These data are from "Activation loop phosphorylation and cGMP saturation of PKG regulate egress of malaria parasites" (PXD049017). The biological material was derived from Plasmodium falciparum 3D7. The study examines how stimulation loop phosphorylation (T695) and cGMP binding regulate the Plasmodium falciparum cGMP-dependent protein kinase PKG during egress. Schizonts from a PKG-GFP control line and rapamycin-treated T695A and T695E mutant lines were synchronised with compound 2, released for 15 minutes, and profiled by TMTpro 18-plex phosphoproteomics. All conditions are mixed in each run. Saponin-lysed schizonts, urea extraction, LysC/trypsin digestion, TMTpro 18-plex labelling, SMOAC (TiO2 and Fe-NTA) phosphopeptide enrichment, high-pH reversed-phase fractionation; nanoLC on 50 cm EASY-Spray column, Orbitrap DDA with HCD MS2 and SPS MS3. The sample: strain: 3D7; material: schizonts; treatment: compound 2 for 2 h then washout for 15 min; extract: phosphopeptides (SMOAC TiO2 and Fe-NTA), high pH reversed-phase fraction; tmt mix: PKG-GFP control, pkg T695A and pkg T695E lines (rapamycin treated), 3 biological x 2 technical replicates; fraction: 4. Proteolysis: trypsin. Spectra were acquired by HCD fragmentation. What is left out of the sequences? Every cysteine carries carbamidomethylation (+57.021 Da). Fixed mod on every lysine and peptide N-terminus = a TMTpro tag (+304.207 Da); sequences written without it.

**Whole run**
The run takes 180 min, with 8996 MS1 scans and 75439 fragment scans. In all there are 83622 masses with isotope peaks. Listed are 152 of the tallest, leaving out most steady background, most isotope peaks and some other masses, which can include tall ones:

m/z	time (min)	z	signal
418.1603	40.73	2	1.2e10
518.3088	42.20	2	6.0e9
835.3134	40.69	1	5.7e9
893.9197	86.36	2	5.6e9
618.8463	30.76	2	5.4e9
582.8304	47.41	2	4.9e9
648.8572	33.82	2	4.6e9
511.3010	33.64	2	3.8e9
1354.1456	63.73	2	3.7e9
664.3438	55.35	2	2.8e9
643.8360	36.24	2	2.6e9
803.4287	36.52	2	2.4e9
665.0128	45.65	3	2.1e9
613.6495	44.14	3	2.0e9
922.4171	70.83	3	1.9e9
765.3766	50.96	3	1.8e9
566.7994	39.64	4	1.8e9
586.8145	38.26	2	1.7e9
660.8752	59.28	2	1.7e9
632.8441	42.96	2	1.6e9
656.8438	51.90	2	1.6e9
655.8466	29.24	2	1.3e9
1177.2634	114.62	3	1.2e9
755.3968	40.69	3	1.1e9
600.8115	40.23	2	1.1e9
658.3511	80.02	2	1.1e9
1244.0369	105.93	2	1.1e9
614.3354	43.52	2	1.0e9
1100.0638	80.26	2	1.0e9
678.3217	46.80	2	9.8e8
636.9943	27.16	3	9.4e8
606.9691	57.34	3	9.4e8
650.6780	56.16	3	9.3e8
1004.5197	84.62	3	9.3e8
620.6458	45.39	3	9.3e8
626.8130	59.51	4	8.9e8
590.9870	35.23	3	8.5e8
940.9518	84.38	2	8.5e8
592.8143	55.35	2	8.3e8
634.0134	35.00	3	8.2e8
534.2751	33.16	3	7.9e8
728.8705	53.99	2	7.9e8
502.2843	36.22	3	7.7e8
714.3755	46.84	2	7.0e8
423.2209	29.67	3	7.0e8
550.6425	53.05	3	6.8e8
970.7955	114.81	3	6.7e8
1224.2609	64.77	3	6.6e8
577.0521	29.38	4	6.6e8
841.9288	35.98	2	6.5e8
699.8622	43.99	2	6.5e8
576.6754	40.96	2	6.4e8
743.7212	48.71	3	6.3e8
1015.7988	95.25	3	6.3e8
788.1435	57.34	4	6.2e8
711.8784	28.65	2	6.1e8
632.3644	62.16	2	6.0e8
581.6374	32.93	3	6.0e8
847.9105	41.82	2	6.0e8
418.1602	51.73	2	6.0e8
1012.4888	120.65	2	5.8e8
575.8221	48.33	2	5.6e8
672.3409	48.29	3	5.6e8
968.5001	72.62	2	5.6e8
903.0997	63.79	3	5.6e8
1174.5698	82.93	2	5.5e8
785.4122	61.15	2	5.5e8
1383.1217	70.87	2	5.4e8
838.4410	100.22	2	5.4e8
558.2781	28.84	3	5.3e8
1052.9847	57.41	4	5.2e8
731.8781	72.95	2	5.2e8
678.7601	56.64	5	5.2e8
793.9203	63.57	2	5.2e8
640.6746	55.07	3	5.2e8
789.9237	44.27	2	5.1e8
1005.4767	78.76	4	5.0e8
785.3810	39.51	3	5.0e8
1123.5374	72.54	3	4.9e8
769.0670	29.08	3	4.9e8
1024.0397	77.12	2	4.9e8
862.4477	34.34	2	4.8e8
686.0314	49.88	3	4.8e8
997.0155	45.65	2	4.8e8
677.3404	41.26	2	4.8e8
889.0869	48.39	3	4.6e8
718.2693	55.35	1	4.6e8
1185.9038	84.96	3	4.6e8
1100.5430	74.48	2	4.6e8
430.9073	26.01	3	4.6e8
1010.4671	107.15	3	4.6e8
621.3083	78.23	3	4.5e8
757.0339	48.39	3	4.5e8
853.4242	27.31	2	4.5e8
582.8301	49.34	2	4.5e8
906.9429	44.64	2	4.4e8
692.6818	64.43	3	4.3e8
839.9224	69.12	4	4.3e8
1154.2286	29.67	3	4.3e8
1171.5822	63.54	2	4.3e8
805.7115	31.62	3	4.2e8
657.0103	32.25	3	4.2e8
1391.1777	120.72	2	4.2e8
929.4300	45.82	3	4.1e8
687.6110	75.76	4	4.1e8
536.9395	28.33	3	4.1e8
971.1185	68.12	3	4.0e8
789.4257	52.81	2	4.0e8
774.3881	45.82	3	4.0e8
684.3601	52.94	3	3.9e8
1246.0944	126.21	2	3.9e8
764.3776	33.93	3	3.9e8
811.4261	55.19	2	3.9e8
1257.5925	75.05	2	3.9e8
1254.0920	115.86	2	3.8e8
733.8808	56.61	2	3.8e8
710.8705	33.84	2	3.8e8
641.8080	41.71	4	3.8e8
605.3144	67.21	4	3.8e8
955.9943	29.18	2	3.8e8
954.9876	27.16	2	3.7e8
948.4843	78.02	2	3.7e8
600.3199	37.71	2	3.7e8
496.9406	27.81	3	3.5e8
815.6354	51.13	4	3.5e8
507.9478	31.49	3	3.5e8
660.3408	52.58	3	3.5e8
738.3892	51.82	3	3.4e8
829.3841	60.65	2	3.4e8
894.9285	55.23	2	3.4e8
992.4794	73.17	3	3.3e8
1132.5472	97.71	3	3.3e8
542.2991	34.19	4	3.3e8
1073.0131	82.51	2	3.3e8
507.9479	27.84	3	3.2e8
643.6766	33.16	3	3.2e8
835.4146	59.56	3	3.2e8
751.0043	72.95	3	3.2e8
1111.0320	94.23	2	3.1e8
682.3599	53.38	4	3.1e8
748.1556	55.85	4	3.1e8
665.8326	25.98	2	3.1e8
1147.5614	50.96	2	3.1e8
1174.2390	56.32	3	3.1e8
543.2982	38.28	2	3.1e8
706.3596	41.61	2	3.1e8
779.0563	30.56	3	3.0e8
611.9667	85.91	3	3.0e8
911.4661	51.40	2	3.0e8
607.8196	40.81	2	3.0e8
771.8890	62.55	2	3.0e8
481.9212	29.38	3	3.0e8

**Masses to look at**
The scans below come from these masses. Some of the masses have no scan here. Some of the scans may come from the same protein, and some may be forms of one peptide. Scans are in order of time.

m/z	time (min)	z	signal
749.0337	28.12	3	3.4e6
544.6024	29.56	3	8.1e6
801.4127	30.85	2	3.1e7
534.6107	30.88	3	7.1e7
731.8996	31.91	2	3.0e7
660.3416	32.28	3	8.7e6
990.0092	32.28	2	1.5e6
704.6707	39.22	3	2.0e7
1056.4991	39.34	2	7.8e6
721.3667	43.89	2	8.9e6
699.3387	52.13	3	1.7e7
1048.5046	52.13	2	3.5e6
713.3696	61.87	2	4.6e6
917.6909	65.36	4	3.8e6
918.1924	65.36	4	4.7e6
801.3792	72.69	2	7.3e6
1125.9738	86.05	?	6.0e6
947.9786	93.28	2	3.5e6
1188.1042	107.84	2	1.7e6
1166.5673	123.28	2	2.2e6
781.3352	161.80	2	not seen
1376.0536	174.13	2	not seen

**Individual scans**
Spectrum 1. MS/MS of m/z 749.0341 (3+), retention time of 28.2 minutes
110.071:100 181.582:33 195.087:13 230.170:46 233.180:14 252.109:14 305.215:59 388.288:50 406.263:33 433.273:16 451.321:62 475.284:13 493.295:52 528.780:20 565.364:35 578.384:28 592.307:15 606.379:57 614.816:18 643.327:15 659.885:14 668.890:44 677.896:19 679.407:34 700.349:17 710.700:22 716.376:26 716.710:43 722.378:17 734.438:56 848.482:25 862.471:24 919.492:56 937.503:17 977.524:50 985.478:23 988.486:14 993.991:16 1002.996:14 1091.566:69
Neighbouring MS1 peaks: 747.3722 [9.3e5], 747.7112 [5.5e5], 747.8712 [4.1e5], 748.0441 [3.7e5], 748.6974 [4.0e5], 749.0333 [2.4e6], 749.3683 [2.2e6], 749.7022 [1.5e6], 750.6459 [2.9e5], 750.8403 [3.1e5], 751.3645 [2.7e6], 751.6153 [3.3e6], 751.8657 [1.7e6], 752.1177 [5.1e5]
First choice: TSIQNENHGNS(ph)NNK (99%)
Interpreted peaks:
- y1+, 451.32
- y2+, 565.36
- y3+, 679.41
- b1+, 406.26
- b2+, 493.30
- b3+, 606.38
- b4+, 734.44
- b5+, 848.48
- b6+, 977.52
- b7+, 1091.57
- b8++, 614.82
- b9++, 643.33
- b10++, 700.35
- y5-H3PO4+, 862.47
- y6-H3PO4+, 919.49
- y7-H3PO4++, 528.78
- b2-H2O+, 475.28
- a3+, 578.38
- parent-H3PO4+++, 716.38
- internal-HG, 195.09
- internal-NH, 252.11
- imm(H), 110.07
- tag ion, 305.22
- parent-H3PO4+++ isotope, 716.71

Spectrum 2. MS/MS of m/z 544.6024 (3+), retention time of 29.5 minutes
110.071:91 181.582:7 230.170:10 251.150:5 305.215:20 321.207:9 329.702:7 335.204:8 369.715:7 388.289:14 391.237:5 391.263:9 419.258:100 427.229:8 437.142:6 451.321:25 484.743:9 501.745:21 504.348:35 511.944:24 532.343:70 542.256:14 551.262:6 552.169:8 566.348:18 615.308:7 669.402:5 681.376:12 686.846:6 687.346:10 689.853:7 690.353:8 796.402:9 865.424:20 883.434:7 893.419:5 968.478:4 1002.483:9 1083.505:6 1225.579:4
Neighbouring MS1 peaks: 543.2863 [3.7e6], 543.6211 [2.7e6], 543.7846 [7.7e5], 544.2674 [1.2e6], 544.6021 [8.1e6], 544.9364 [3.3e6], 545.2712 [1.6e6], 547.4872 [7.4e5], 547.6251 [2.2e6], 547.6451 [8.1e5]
First choice: NIHS(ph)DDDK (99%)
Interpreted peaks:
- y1+, 451.32
- y2+, 566.35
- y3+, 681.38
- y4+, 796.40
- b1+, 419.26
- b2+, 532.34
- b3+, 669.40
- b3++, 335.20
- y5-H3PO4+, 865.42
- y6-H3PO4+, 1002.48
- y6-H3PO4++, 501.75
- b4-H3PO4++, 369.72
- b5-H3PO4++, 427.23
- b6-H3PO4+, 968.48
- b6-H3PO4++, 484.74
- b7-H3PO4+, 1083.51
- b7-H3PO4++, 542.26
- a1+, 391.26
- a2+, 504.35
- parent-H3PO4+++, 511.94
- internal-IH, 251.15
- imm(H), 110.07
- tag ion, 305.22

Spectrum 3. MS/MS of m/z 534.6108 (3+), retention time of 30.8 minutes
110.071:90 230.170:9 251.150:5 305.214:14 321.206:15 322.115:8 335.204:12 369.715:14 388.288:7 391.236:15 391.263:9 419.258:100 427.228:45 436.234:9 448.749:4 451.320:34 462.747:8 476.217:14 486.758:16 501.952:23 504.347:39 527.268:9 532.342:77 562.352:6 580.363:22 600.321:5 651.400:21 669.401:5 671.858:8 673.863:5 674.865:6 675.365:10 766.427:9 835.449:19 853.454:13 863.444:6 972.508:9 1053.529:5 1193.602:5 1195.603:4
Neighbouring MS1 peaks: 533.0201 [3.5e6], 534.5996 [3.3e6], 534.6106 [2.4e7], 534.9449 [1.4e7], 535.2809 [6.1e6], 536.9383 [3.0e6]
First choice: NIHS(ph)DAEK (99%)
Interpreted peaks:
- y1+, 451.32
- y2+, 580.36
- y3+, 651.40
- y4+, 766.43
- b1+, 419.26
- b2+, 532.34
- b3+, 669.40
- b3++, 335.20
- b5++, 476.22
- y2-H2O+, 562.35
- y5-H3PO4+, 835.45
- y6-H3PO4+, 972.51
- y6-H3PO4++, 486.76
- b4-H3PO4++, 369.72
- b5-H3PO4+, 853.45
- b5-H3PO4++, 427.23
- b6-H3PO4++, 462.75
- b7-H3PO4+, 1053.53
- b7-H3PO4++, 527.27
- a1+, 391.26
- a2+, 504.35
- parent-H3PO4+++, 501.95
- internal-IH, 251.15
- imm(H), 110.07
- tag ion, 305.21

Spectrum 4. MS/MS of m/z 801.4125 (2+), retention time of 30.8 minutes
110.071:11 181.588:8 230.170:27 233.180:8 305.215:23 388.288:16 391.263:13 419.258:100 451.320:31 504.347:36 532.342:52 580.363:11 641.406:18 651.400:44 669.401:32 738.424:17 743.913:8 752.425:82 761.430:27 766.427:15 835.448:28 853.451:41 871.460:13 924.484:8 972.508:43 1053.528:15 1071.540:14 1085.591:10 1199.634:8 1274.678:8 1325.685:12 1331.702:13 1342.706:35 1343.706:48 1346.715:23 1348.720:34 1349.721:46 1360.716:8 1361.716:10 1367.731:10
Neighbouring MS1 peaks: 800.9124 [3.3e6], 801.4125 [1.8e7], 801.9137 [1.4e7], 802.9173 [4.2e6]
The same neutral mass as scan 3, in a different charge state and at about the same time. Shared peaks include that scan's b1+, b2+, b3+, y1+, y2+, y3+ and y4+.
First choice: NIHS(ph)DAEK (99%)
Interpreted peaks:
- y1+, 451.32
- y2+, 580.36
- y3+, 651.40
- y4+, 766.43
- b1+, 419.26
- b2+, 532.34
- b3+, 669.40
- y5-H3PO4+, 835.45
- y6-H3PO4+, 972.51
- y7-H3PO4+, 1085.59
- b4-H3PO4+, 738.42
- b5-H3PO4+, 853.45
- b6-H3PO4+, 924.48
- b7-H3PO4+, 1053.53
- a1+, 391.26
- a2+, 504.35
- a3+, 641.41
- parent-H3PO4++, 752.43
- imm(H), 110.07
- tag ion, 305.22

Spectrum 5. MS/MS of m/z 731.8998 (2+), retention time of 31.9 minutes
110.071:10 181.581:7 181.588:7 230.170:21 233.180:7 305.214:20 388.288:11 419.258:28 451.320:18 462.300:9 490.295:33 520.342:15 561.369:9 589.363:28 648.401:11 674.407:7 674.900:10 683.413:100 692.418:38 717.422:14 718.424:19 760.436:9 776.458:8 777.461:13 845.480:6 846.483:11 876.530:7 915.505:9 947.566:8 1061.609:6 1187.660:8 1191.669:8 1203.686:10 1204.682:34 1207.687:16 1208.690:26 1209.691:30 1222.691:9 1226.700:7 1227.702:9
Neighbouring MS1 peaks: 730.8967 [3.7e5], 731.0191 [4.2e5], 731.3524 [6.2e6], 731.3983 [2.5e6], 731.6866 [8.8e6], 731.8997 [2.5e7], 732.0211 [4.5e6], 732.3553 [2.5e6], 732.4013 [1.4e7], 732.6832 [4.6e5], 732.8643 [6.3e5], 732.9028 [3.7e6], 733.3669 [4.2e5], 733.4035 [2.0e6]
First choice: NAVQQS(ph)K (99%)
Interpreted peaks:
- y1+, 451.32
- b1+, 419.26
- b2+, 490.30
- b3+, 589.36
- b4+, 717.42
- b5+, 845.48
- y2-H3PO4+, 520.34
- y3-H3PO4+, 648.40
- y4-H3PO4+, 776.46
- a2+, 462.30
- a3+, 561.37
- tag ion, 305.21

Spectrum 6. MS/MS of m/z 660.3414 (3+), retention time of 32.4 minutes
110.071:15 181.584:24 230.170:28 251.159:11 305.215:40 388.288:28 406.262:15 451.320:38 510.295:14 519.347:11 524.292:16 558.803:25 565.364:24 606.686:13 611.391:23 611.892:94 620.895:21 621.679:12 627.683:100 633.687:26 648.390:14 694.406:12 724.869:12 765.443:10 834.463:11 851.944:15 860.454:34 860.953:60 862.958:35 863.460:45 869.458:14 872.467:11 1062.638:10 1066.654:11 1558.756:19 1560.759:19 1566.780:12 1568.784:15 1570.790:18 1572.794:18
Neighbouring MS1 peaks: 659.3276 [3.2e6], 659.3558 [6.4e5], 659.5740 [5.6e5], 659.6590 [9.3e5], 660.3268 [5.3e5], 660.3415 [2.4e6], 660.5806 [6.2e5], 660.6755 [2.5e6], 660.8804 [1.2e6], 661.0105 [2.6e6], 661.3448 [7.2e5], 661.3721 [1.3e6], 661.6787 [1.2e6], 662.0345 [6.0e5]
First choice: TIERNES(ph)AENK (99%)
Interpreted peaks:
- y1+, 451.32
- y2+, 565.36
- y3+, 694.41
- y4+, 765.44
- b1+, 406.26
- b2+, 519.35
- b3+, 648.39
- b6++, 524.29
- y5-H3PO4+, 834.46
- b7-H3PO4++, 558.80
- parent-H3PO4+++, 627.68
- tag ion, 305.22

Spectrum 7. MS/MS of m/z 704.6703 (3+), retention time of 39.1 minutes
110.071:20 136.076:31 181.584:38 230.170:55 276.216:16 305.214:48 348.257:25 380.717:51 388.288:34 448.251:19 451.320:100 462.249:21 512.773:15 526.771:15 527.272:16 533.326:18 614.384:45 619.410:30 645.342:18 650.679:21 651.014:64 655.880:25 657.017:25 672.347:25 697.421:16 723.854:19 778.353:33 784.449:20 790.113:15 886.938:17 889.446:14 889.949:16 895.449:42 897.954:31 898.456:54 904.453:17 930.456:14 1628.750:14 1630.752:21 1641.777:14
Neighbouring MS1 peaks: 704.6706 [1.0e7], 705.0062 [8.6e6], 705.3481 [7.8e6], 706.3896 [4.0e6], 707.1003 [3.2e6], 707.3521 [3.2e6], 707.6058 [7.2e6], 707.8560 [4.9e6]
First choice: TRES(ph)YENSM(ox)YK (85%) / T(ph)RESYENSM(ox)YK (15%)
Same sequence; the site is what is uncertain.
Interpreted peaks for the first candidate:
- y1+, 451.32
- y2+, 614.38
- y3-CH4SO+, 697.42
- y4-CH4SO+, 784.45
- b4-H3PO4++, 380.72
- b5-H3PO4++, 462.25
- b6-H3PO4++, 526.77
- imm(Y), 136.08
- tag ion, 305.21
- b6-H3PO4++ isotope, 527.27

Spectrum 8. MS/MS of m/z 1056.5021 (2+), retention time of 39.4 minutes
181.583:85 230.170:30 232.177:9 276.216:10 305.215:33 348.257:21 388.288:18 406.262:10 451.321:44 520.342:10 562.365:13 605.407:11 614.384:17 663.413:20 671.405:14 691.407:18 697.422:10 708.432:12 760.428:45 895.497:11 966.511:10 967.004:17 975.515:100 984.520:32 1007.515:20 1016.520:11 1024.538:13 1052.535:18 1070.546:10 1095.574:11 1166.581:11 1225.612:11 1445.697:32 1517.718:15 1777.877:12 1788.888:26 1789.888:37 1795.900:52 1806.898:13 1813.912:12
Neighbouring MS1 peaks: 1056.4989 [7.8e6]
First choice: TRESYENS(ph)M(ox)YK (65%) / TRES(ph)YENSM(ox)YK (35%)
Same sequence; the site is what is uncertain.
Interpreted peaks for the first candidate:
- y1+, 451.32
- y2+, 614.38
- b1+, 406.26
- b2+, 562.37
- b3+, 691.41
- b6+, 1070.55
- y3-CH4SO+, 697.42
- b4-H2O+, 760.43
- b6-H2O+, 1052.54
- b7-H2O+, 1166.58
- a3+, 663.41
- parent-H3PO4++, 1007.52
- tag ion, 305.22

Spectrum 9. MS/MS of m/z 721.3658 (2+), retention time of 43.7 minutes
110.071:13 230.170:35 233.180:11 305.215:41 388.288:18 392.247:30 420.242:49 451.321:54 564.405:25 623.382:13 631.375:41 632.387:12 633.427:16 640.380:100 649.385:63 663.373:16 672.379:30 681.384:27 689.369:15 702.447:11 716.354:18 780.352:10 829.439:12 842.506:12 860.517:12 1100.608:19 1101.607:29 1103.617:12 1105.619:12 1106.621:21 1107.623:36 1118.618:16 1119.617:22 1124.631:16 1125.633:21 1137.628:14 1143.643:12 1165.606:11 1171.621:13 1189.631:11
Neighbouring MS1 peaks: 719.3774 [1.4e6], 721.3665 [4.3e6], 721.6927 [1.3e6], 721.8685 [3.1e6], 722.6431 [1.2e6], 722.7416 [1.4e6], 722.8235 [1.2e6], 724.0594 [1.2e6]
First choice: DM(ox)GSS(ph)LK (85%) / DM(ox)GS(ph)SLK (10%)
Same sequence; the site is what is uncertain.
Interpreted peaks for the first candidate:
- y1+, 451.32
- y2+, 564.41
- b1+, 420.24
- y3-H3PO4+, 633.43
- b5-H3PO4+, 780.35
- a1+, 392.25
- parent-H3PO4++, 672.38
- parent-CH4SO++, 689.37
- tag ion, 305.22

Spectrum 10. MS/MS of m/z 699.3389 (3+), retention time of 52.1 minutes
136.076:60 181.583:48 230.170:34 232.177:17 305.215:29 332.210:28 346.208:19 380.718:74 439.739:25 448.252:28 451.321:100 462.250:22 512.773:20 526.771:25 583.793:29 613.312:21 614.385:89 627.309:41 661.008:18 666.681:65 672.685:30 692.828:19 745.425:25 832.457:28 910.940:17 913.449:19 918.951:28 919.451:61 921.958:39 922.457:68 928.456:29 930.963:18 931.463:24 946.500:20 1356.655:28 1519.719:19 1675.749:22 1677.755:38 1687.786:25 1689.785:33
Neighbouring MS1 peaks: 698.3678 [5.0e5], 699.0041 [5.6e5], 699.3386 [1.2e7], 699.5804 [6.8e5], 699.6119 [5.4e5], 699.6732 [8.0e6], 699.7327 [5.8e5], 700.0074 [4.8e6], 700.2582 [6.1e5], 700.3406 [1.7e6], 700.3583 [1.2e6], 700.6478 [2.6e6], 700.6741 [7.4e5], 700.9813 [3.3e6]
First choice: TRES(ph)YENSMYK (95%)
Interpreted peaks:
- y1+, 451.32
- y2+, 614.39
- y3+, 745.43
- y4+, 832.46
- y5+, 946.50
- b3++, 346.21
- b4-H3PO4++, 380.72
- b5-H3PO4++, 462.25
- b6-H3PO4++, 526.77
- b7-H3PO4++, 583.79
- b8-H3PO4++, 627.31
- b9-H3PO4++, 692.83
- parent-H3PO4+++, 666.68
- imm(Y), 136.08
- tag ion, 305.22

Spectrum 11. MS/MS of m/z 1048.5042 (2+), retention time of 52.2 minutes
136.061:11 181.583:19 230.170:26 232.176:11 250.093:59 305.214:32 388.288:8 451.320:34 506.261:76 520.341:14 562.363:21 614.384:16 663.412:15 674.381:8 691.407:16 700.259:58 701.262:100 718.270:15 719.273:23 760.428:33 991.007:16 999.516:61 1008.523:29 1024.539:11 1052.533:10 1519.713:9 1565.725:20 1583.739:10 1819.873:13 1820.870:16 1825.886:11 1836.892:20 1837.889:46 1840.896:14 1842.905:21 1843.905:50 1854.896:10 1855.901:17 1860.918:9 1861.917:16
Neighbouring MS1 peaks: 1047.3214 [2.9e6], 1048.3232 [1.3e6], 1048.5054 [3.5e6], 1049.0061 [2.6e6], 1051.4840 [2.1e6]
First choice: TRES(ph)YENSMYK (90%) / TRESYENS(ph)MYK (10%)
Same sequence; the site is what is uncertain.
Interpreted peaks for the first candidate:
- y1+, 451.32
- y2+, 614.38
- b2+, 562.36
- b3+, 691.41
- b3-NH3+, 674.38
- b4-H3PO4+, 760.43
- b6-H3PO4+, 1052.53
- a3+, 663.41
- parent-H3PO4++, 999.52
- tag ion, 305.21

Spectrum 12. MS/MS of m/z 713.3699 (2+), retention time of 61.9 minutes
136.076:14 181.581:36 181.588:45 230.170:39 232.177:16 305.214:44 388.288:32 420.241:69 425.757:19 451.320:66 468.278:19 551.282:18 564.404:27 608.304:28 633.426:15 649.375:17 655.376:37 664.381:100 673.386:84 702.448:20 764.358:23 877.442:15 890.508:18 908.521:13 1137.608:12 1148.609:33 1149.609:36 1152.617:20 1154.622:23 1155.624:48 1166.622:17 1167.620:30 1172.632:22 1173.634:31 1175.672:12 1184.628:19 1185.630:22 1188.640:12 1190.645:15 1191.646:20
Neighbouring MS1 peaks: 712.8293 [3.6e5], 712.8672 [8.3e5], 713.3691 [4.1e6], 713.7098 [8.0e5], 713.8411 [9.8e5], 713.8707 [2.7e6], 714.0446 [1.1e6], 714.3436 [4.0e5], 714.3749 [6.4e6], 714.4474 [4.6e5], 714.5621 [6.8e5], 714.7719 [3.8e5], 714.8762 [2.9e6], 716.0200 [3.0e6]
Relative to scan 9, this peptide measures about 15.99 Da lighter. The peaks in common include that scan's b1+, y1+ and y2+.
First choice: DMGSS(ph)LK (90%) / DMGS(ph)SLK (10%)
Same sequence; the site is what is uncertain.
Interpreted peaks for the first candidate:
- y1+, 451.32
- y2+, 564.40
- b1+, 420.24
- b2+, 551.28
- b3+, 608.30
- y3-H3PO4+, 633.43
- y6-H3PO4+, 908.52
- b5-H3PO4+, 764.36
- b6-H3PO4+, 877.44
- parent-H3PO4++, 664.38
- tag ion, 305.21

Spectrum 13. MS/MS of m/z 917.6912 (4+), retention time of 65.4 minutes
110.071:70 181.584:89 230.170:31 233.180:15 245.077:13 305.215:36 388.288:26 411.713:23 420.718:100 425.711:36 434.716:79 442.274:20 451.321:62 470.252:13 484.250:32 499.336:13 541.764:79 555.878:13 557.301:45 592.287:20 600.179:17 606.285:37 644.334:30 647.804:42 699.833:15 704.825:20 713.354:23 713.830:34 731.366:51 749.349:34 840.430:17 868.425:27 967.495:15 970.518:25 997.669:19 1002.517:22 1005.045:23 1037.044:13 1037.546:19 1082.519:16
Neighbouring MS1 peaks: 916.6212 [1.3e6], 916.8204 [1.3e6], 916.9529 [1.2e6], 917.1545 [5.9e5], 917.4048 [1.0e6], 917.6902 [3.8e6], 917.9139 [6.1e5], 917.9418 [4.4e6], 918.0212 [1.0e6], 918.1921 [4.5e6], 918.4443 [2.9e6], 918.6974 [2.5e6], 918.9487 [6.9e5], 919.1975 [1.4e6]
First choice: HDSSHVDETNAPS(ph)EEDEFM(ox)INKK (90%) / HDSSHVDET(ph)NAPSEEDEFM(ox)INKK (5%)
Same sequence; the site is what is uncertain.
Interpreted peaks for the first candidate:
- y1+, 451.32
- y3+, 997.67
- y3++, 499.34
- y4++, 555.88
- b1+, 442.27
- b2+, 557.30
- b3+, 644.33
- b4+, 731.37
- b5+, 868.43
- b5++, 434.72
- b6+, 967.50
- b6++, 484.25
- b7+, 1082.52
- b7++, 541.76
- b8++, 606.29
- b10++, 713.83
- b11++, 749.35
- y12-H3PO4++, 1037.04
- b4-H2O+, 713.35
- b5-H2O++, 425.71
- b9-H2O++, 647.80
- b10-H2O++, 704.83
- a5+, 840.43
- internal-DE, 245.08
- imm(H), 110.07
- tag ion, 305.22
- y12-H3PO4++ isotope, 1037.55

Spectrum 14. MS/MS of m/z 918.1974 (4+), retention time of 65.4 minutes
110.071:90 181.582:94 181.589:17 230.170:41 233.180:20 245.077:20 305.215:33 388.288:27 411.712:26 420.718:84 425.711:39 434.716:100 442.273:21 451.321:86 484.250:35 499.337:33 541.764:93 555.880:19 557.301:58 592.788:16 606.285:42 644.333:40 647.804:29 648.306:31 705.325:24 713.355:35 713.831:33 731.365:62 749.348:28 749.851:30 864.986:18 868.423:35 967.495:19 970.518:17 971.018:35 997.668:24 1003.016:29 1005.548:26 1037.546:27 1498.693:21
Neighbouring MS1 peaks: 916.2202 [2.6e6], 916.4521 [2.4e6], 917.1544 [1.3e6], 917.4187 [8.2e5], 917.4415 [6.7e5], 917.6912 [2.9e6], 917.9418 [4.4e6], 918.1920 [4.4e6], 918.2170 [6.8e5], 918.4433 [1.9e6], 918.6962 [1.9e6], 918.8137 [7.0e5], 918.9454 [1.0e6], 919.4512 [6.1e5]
First choice: HDSSHVDETNAPS(ph)EEDEFM(ox)INKK selected as M+2 (95%)
Interpreted peaks:
- y1+, 451.32
- y3+, 997.67
- y3++, 499.34
- y4++, 555.88
- b1+, 442.27
- b2+, 557.30
- b3+, 644.33
- b4+, 731.37
- b5+, 868.42
- b5++, 434.72
- b6+, 967.50
- b6++, 484.25
- b7++, 541.76
- b8++, 606.29
- b10++, 713.83
- b11++, 749.35
- b4-H2O+, 713.36
- b5-H2O++, 425.71
- b9-H2O++, 647.80
- internal-DE, 245.08
- imm(H), 110.07
- tag ion, 305.22
- b9-H2O++ isotope, 648.31
- b11++ isotope, 749.85

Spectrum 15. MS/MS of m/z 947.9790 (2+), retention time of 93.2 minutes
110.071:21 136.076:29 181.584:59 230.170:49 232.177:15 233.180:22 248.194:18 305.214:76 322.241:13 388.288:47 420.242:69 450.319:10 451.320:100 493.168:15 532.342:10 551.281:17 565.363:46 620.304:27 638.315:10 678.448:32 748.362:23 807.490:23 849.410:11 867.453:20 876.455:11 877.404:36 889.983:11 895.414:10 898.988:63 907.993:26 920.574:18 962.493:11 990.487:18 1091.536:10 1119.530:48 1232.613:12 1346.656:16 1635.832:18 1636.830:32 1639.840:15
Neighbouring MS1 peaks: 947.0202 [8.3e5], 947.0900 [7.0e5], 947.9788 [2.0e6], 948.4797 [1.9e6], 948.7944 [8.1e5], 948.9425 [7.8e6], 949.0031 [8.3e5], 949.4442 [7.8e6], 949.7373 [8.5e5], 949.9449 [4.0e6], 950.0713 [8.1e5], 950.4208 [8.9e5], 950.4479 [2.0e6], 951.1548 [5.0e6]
First choice: DMS(ph)QELELNK (99%)
Interpreted peaks:
- y1+, 451.32
- y2+, 565.36
- y3+, 678.45
- y4+, 807.49
- y5+, 920.57
- b1+, 420.24
- b2+, 551.28
- b3-H3PO4+, 620.30
- b4-H3PO4+, 748.36
- b5-H3PO4+, 877.40
- b6-H3PO4+, 990.49
- b7-H3PO4+, 1119.53
- b8-H3PO4+, 1232.61
- b9-H3PO4+, 1346.66
- parent-H3PO4++, 898.99
- tag ion, 305.21

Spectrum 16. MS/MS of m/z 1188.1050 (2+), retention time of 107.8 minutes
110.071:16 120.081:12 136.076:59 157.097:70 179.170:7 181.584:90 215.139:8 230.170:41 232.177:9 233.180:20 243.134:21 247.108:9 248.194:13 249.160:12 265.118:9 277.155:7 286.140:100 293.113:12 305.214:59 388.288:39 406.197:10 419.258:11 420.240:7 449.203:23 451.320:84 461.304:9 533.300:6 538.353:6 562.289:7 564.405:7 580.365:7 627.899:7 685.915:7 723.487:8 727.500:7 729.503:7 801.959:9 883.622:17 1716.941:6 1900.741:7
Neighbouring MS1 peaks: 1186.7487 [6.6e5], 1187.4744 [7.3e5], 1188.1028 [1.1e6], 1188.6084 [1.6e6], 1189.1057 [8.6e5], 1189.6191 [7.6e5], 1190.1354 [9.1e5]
First choice: NLNLS(ph)SYDDELYIK (20%) / NLNLSS(ph)YDDELYIK (5%)
Same sequence; the site is what is uncertain.
Interpreted peaks for the first candidate:
- y1+, 451.32
- y2+, 564.41
- b1+, 419.26
- imm(Y), 136.08
- tag ion, 305.21

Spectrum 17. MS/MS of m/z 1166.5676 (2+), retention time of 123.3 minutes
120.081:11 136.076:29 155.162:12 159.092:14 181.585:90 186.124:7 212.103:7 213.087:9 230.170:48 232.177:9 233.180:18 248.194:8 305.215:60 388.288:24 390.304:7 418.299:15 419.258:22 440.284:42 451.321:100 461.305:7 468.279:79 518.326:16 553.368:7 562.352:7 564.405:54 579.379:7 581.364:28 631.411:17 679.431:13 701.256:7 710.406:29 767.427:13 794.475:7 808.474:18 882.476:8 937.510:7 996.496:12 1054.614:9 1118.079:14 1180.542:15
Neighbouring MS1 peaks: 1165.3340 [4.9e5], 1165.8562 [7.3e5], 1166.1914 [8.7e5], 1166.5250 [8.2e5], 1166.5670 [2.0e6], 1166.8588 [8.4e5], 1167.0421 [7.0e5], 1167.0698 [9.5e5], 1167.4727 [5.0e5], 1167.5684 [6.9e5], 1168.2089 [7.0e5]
First choice: YLEGNDS(ph)DFVEDLK (99%)
Interpreted peaks:
- y1+, 451.32
- y2+, 564.41
- y3+, 679.43
- y4+, 808.47
- y6+, 1054.61
- b1+, 468.28
- b2+, 581.36
- b3+, 710.41
- b4+, 767.43
- b6+, 996.50
- b8-H3PO4+, 1180.54
- a1+, 440.28
- a2+, 553.37
- imm(F), 120.08
- imm(Y), 136.08
- tag ion, 305.22

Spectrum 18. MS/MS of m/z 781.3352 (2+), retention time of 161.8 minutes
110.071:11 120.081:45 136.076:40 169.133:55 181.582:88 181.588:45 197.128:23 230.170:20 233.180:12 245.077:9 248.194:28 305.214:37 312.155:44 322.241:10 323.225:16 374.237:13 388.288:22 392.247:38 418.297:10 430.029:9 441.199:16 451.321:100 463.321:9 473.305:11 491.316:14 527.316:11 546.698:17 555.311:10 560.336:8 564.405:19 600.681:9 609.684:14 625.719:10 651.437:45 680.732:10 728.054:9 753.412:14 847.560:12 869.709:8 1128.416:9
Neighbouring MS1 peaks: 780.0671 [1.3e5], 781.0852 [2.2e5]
First choice: not identified

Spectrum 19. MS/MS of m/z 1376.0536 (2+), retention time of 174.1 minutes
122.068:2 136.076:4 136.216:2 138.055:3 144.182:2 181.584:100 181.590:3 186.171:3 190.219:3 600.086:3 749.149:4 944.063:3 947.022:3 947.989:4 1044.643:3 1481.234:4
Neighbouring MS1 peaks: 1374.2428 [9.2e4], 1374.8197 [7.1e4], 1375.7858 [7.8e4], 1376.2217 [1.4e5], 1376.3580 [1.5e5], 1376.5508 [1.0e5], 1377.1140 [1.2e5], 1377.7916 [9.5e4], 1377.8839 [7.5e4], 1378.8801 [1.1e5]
First choice: not identified

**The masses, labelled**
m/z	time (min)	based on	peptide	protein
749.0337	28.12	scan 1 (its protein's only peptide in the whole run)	TSIQNENHGNS(ph)NNK	Uncharacterized protein (Q8IIP6) (rests on one peptide)
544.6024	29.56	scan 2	NIHS(ph)DDDK	DNA polymerase (Q9U0H1)
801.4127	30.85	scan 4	NIHS(ph)DAEK	DNA polymerase (Q9U0H1)
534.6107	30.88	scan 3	NIHS(ph)DAEK	DNA polymerase (Q9U0H1)
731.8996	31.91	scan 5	NAVQQS(ph)K	Acyl-CoA synthetase (Q8I6Z1)
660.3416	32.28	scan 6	TIERNES(ph)AENK	Patatin-like phospholipase, putative (O96266)
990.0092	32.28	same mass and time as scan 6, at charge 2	TIERNES(ph)AENK	Patatin-like phospholipase, putative (O96266)
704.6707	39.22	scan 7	TRES(ph)YENSM(ox)YK (site uncertain)	DNA polymerase (Q9U0H1)
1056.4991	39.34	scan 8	TRESYENS(ph)M(ox)YK (site uncertain)	DNA polymerase (Q9U0H1)
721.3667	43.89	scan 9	DM(ox)GSS(ph)LK (site uncertain)	DNA polymerase (Q9U0H1)
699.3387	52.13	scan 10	TRES(ph)YENSMYK	DNA polymerase (Q9U0H1)
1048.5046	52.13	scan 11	TRES(ph)YENSMYK (site uncertain)	DNA polymerase (Q9U0H1)
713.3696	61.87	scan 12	DMGSS(ph)LK (site uncertain)	DNA polymerase (Q9U0H1)
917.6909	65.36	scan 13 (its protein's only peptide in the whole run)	HDSSHVDETNAPS(ph)EEDEFM(ox)INKK (site uncertain)	Elongator complex protein 3, putative (Q8I5E0) (rests on one peptide)
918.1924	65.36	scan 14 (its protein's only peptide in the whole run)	HDSSHVDETNAPS(ph)EEDEFM(ox)INKK selected as M+2	Elongator complex protein 3, putative (Q8I5E0) (rests on one peptide)
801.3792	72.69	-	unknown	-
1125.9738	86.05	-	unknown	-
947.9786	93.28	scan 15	DMS(ph)QELELNK	Acyl-CoA synthetase (Q8I6Z1)
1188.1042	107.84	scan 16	NLNLS(ph)SYDDELYIK (only a guess)	DNA polymerase (Q9U0H1), if the peptide is right
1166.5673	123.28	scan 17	YLEGNDS(ph)DFVEDLK	Patatin-like phospholipase, putative (O96266)
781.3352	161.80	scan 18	unknown	-
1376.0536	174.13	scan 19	unknown	-

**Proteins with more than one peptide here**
- Scans 2, 3, 4, 7, 8, 9, 10, 11 and 12: 4 peptides of DNA polymerase (PF3D7_0411900, Q9U0H1). These scans cover residues 143-153, 237-243 and 1152-1167 of its 1912 residues. Scan 16 may belong here too.
- Scans 5 and 15: 2 peptides of Acyl-CoA synthetase (PF3D7_0731600, Q8I6Z1). These scans cover residues 769-775 and 802-811 of its 811 residues.
- Scans 6 and 17: 2 peptides of Patatin-like phospholipase, putative (PF3D7_0218600, O96266). These scans cover residues 1552-1562 and 1987-2000 of its 2380 residues.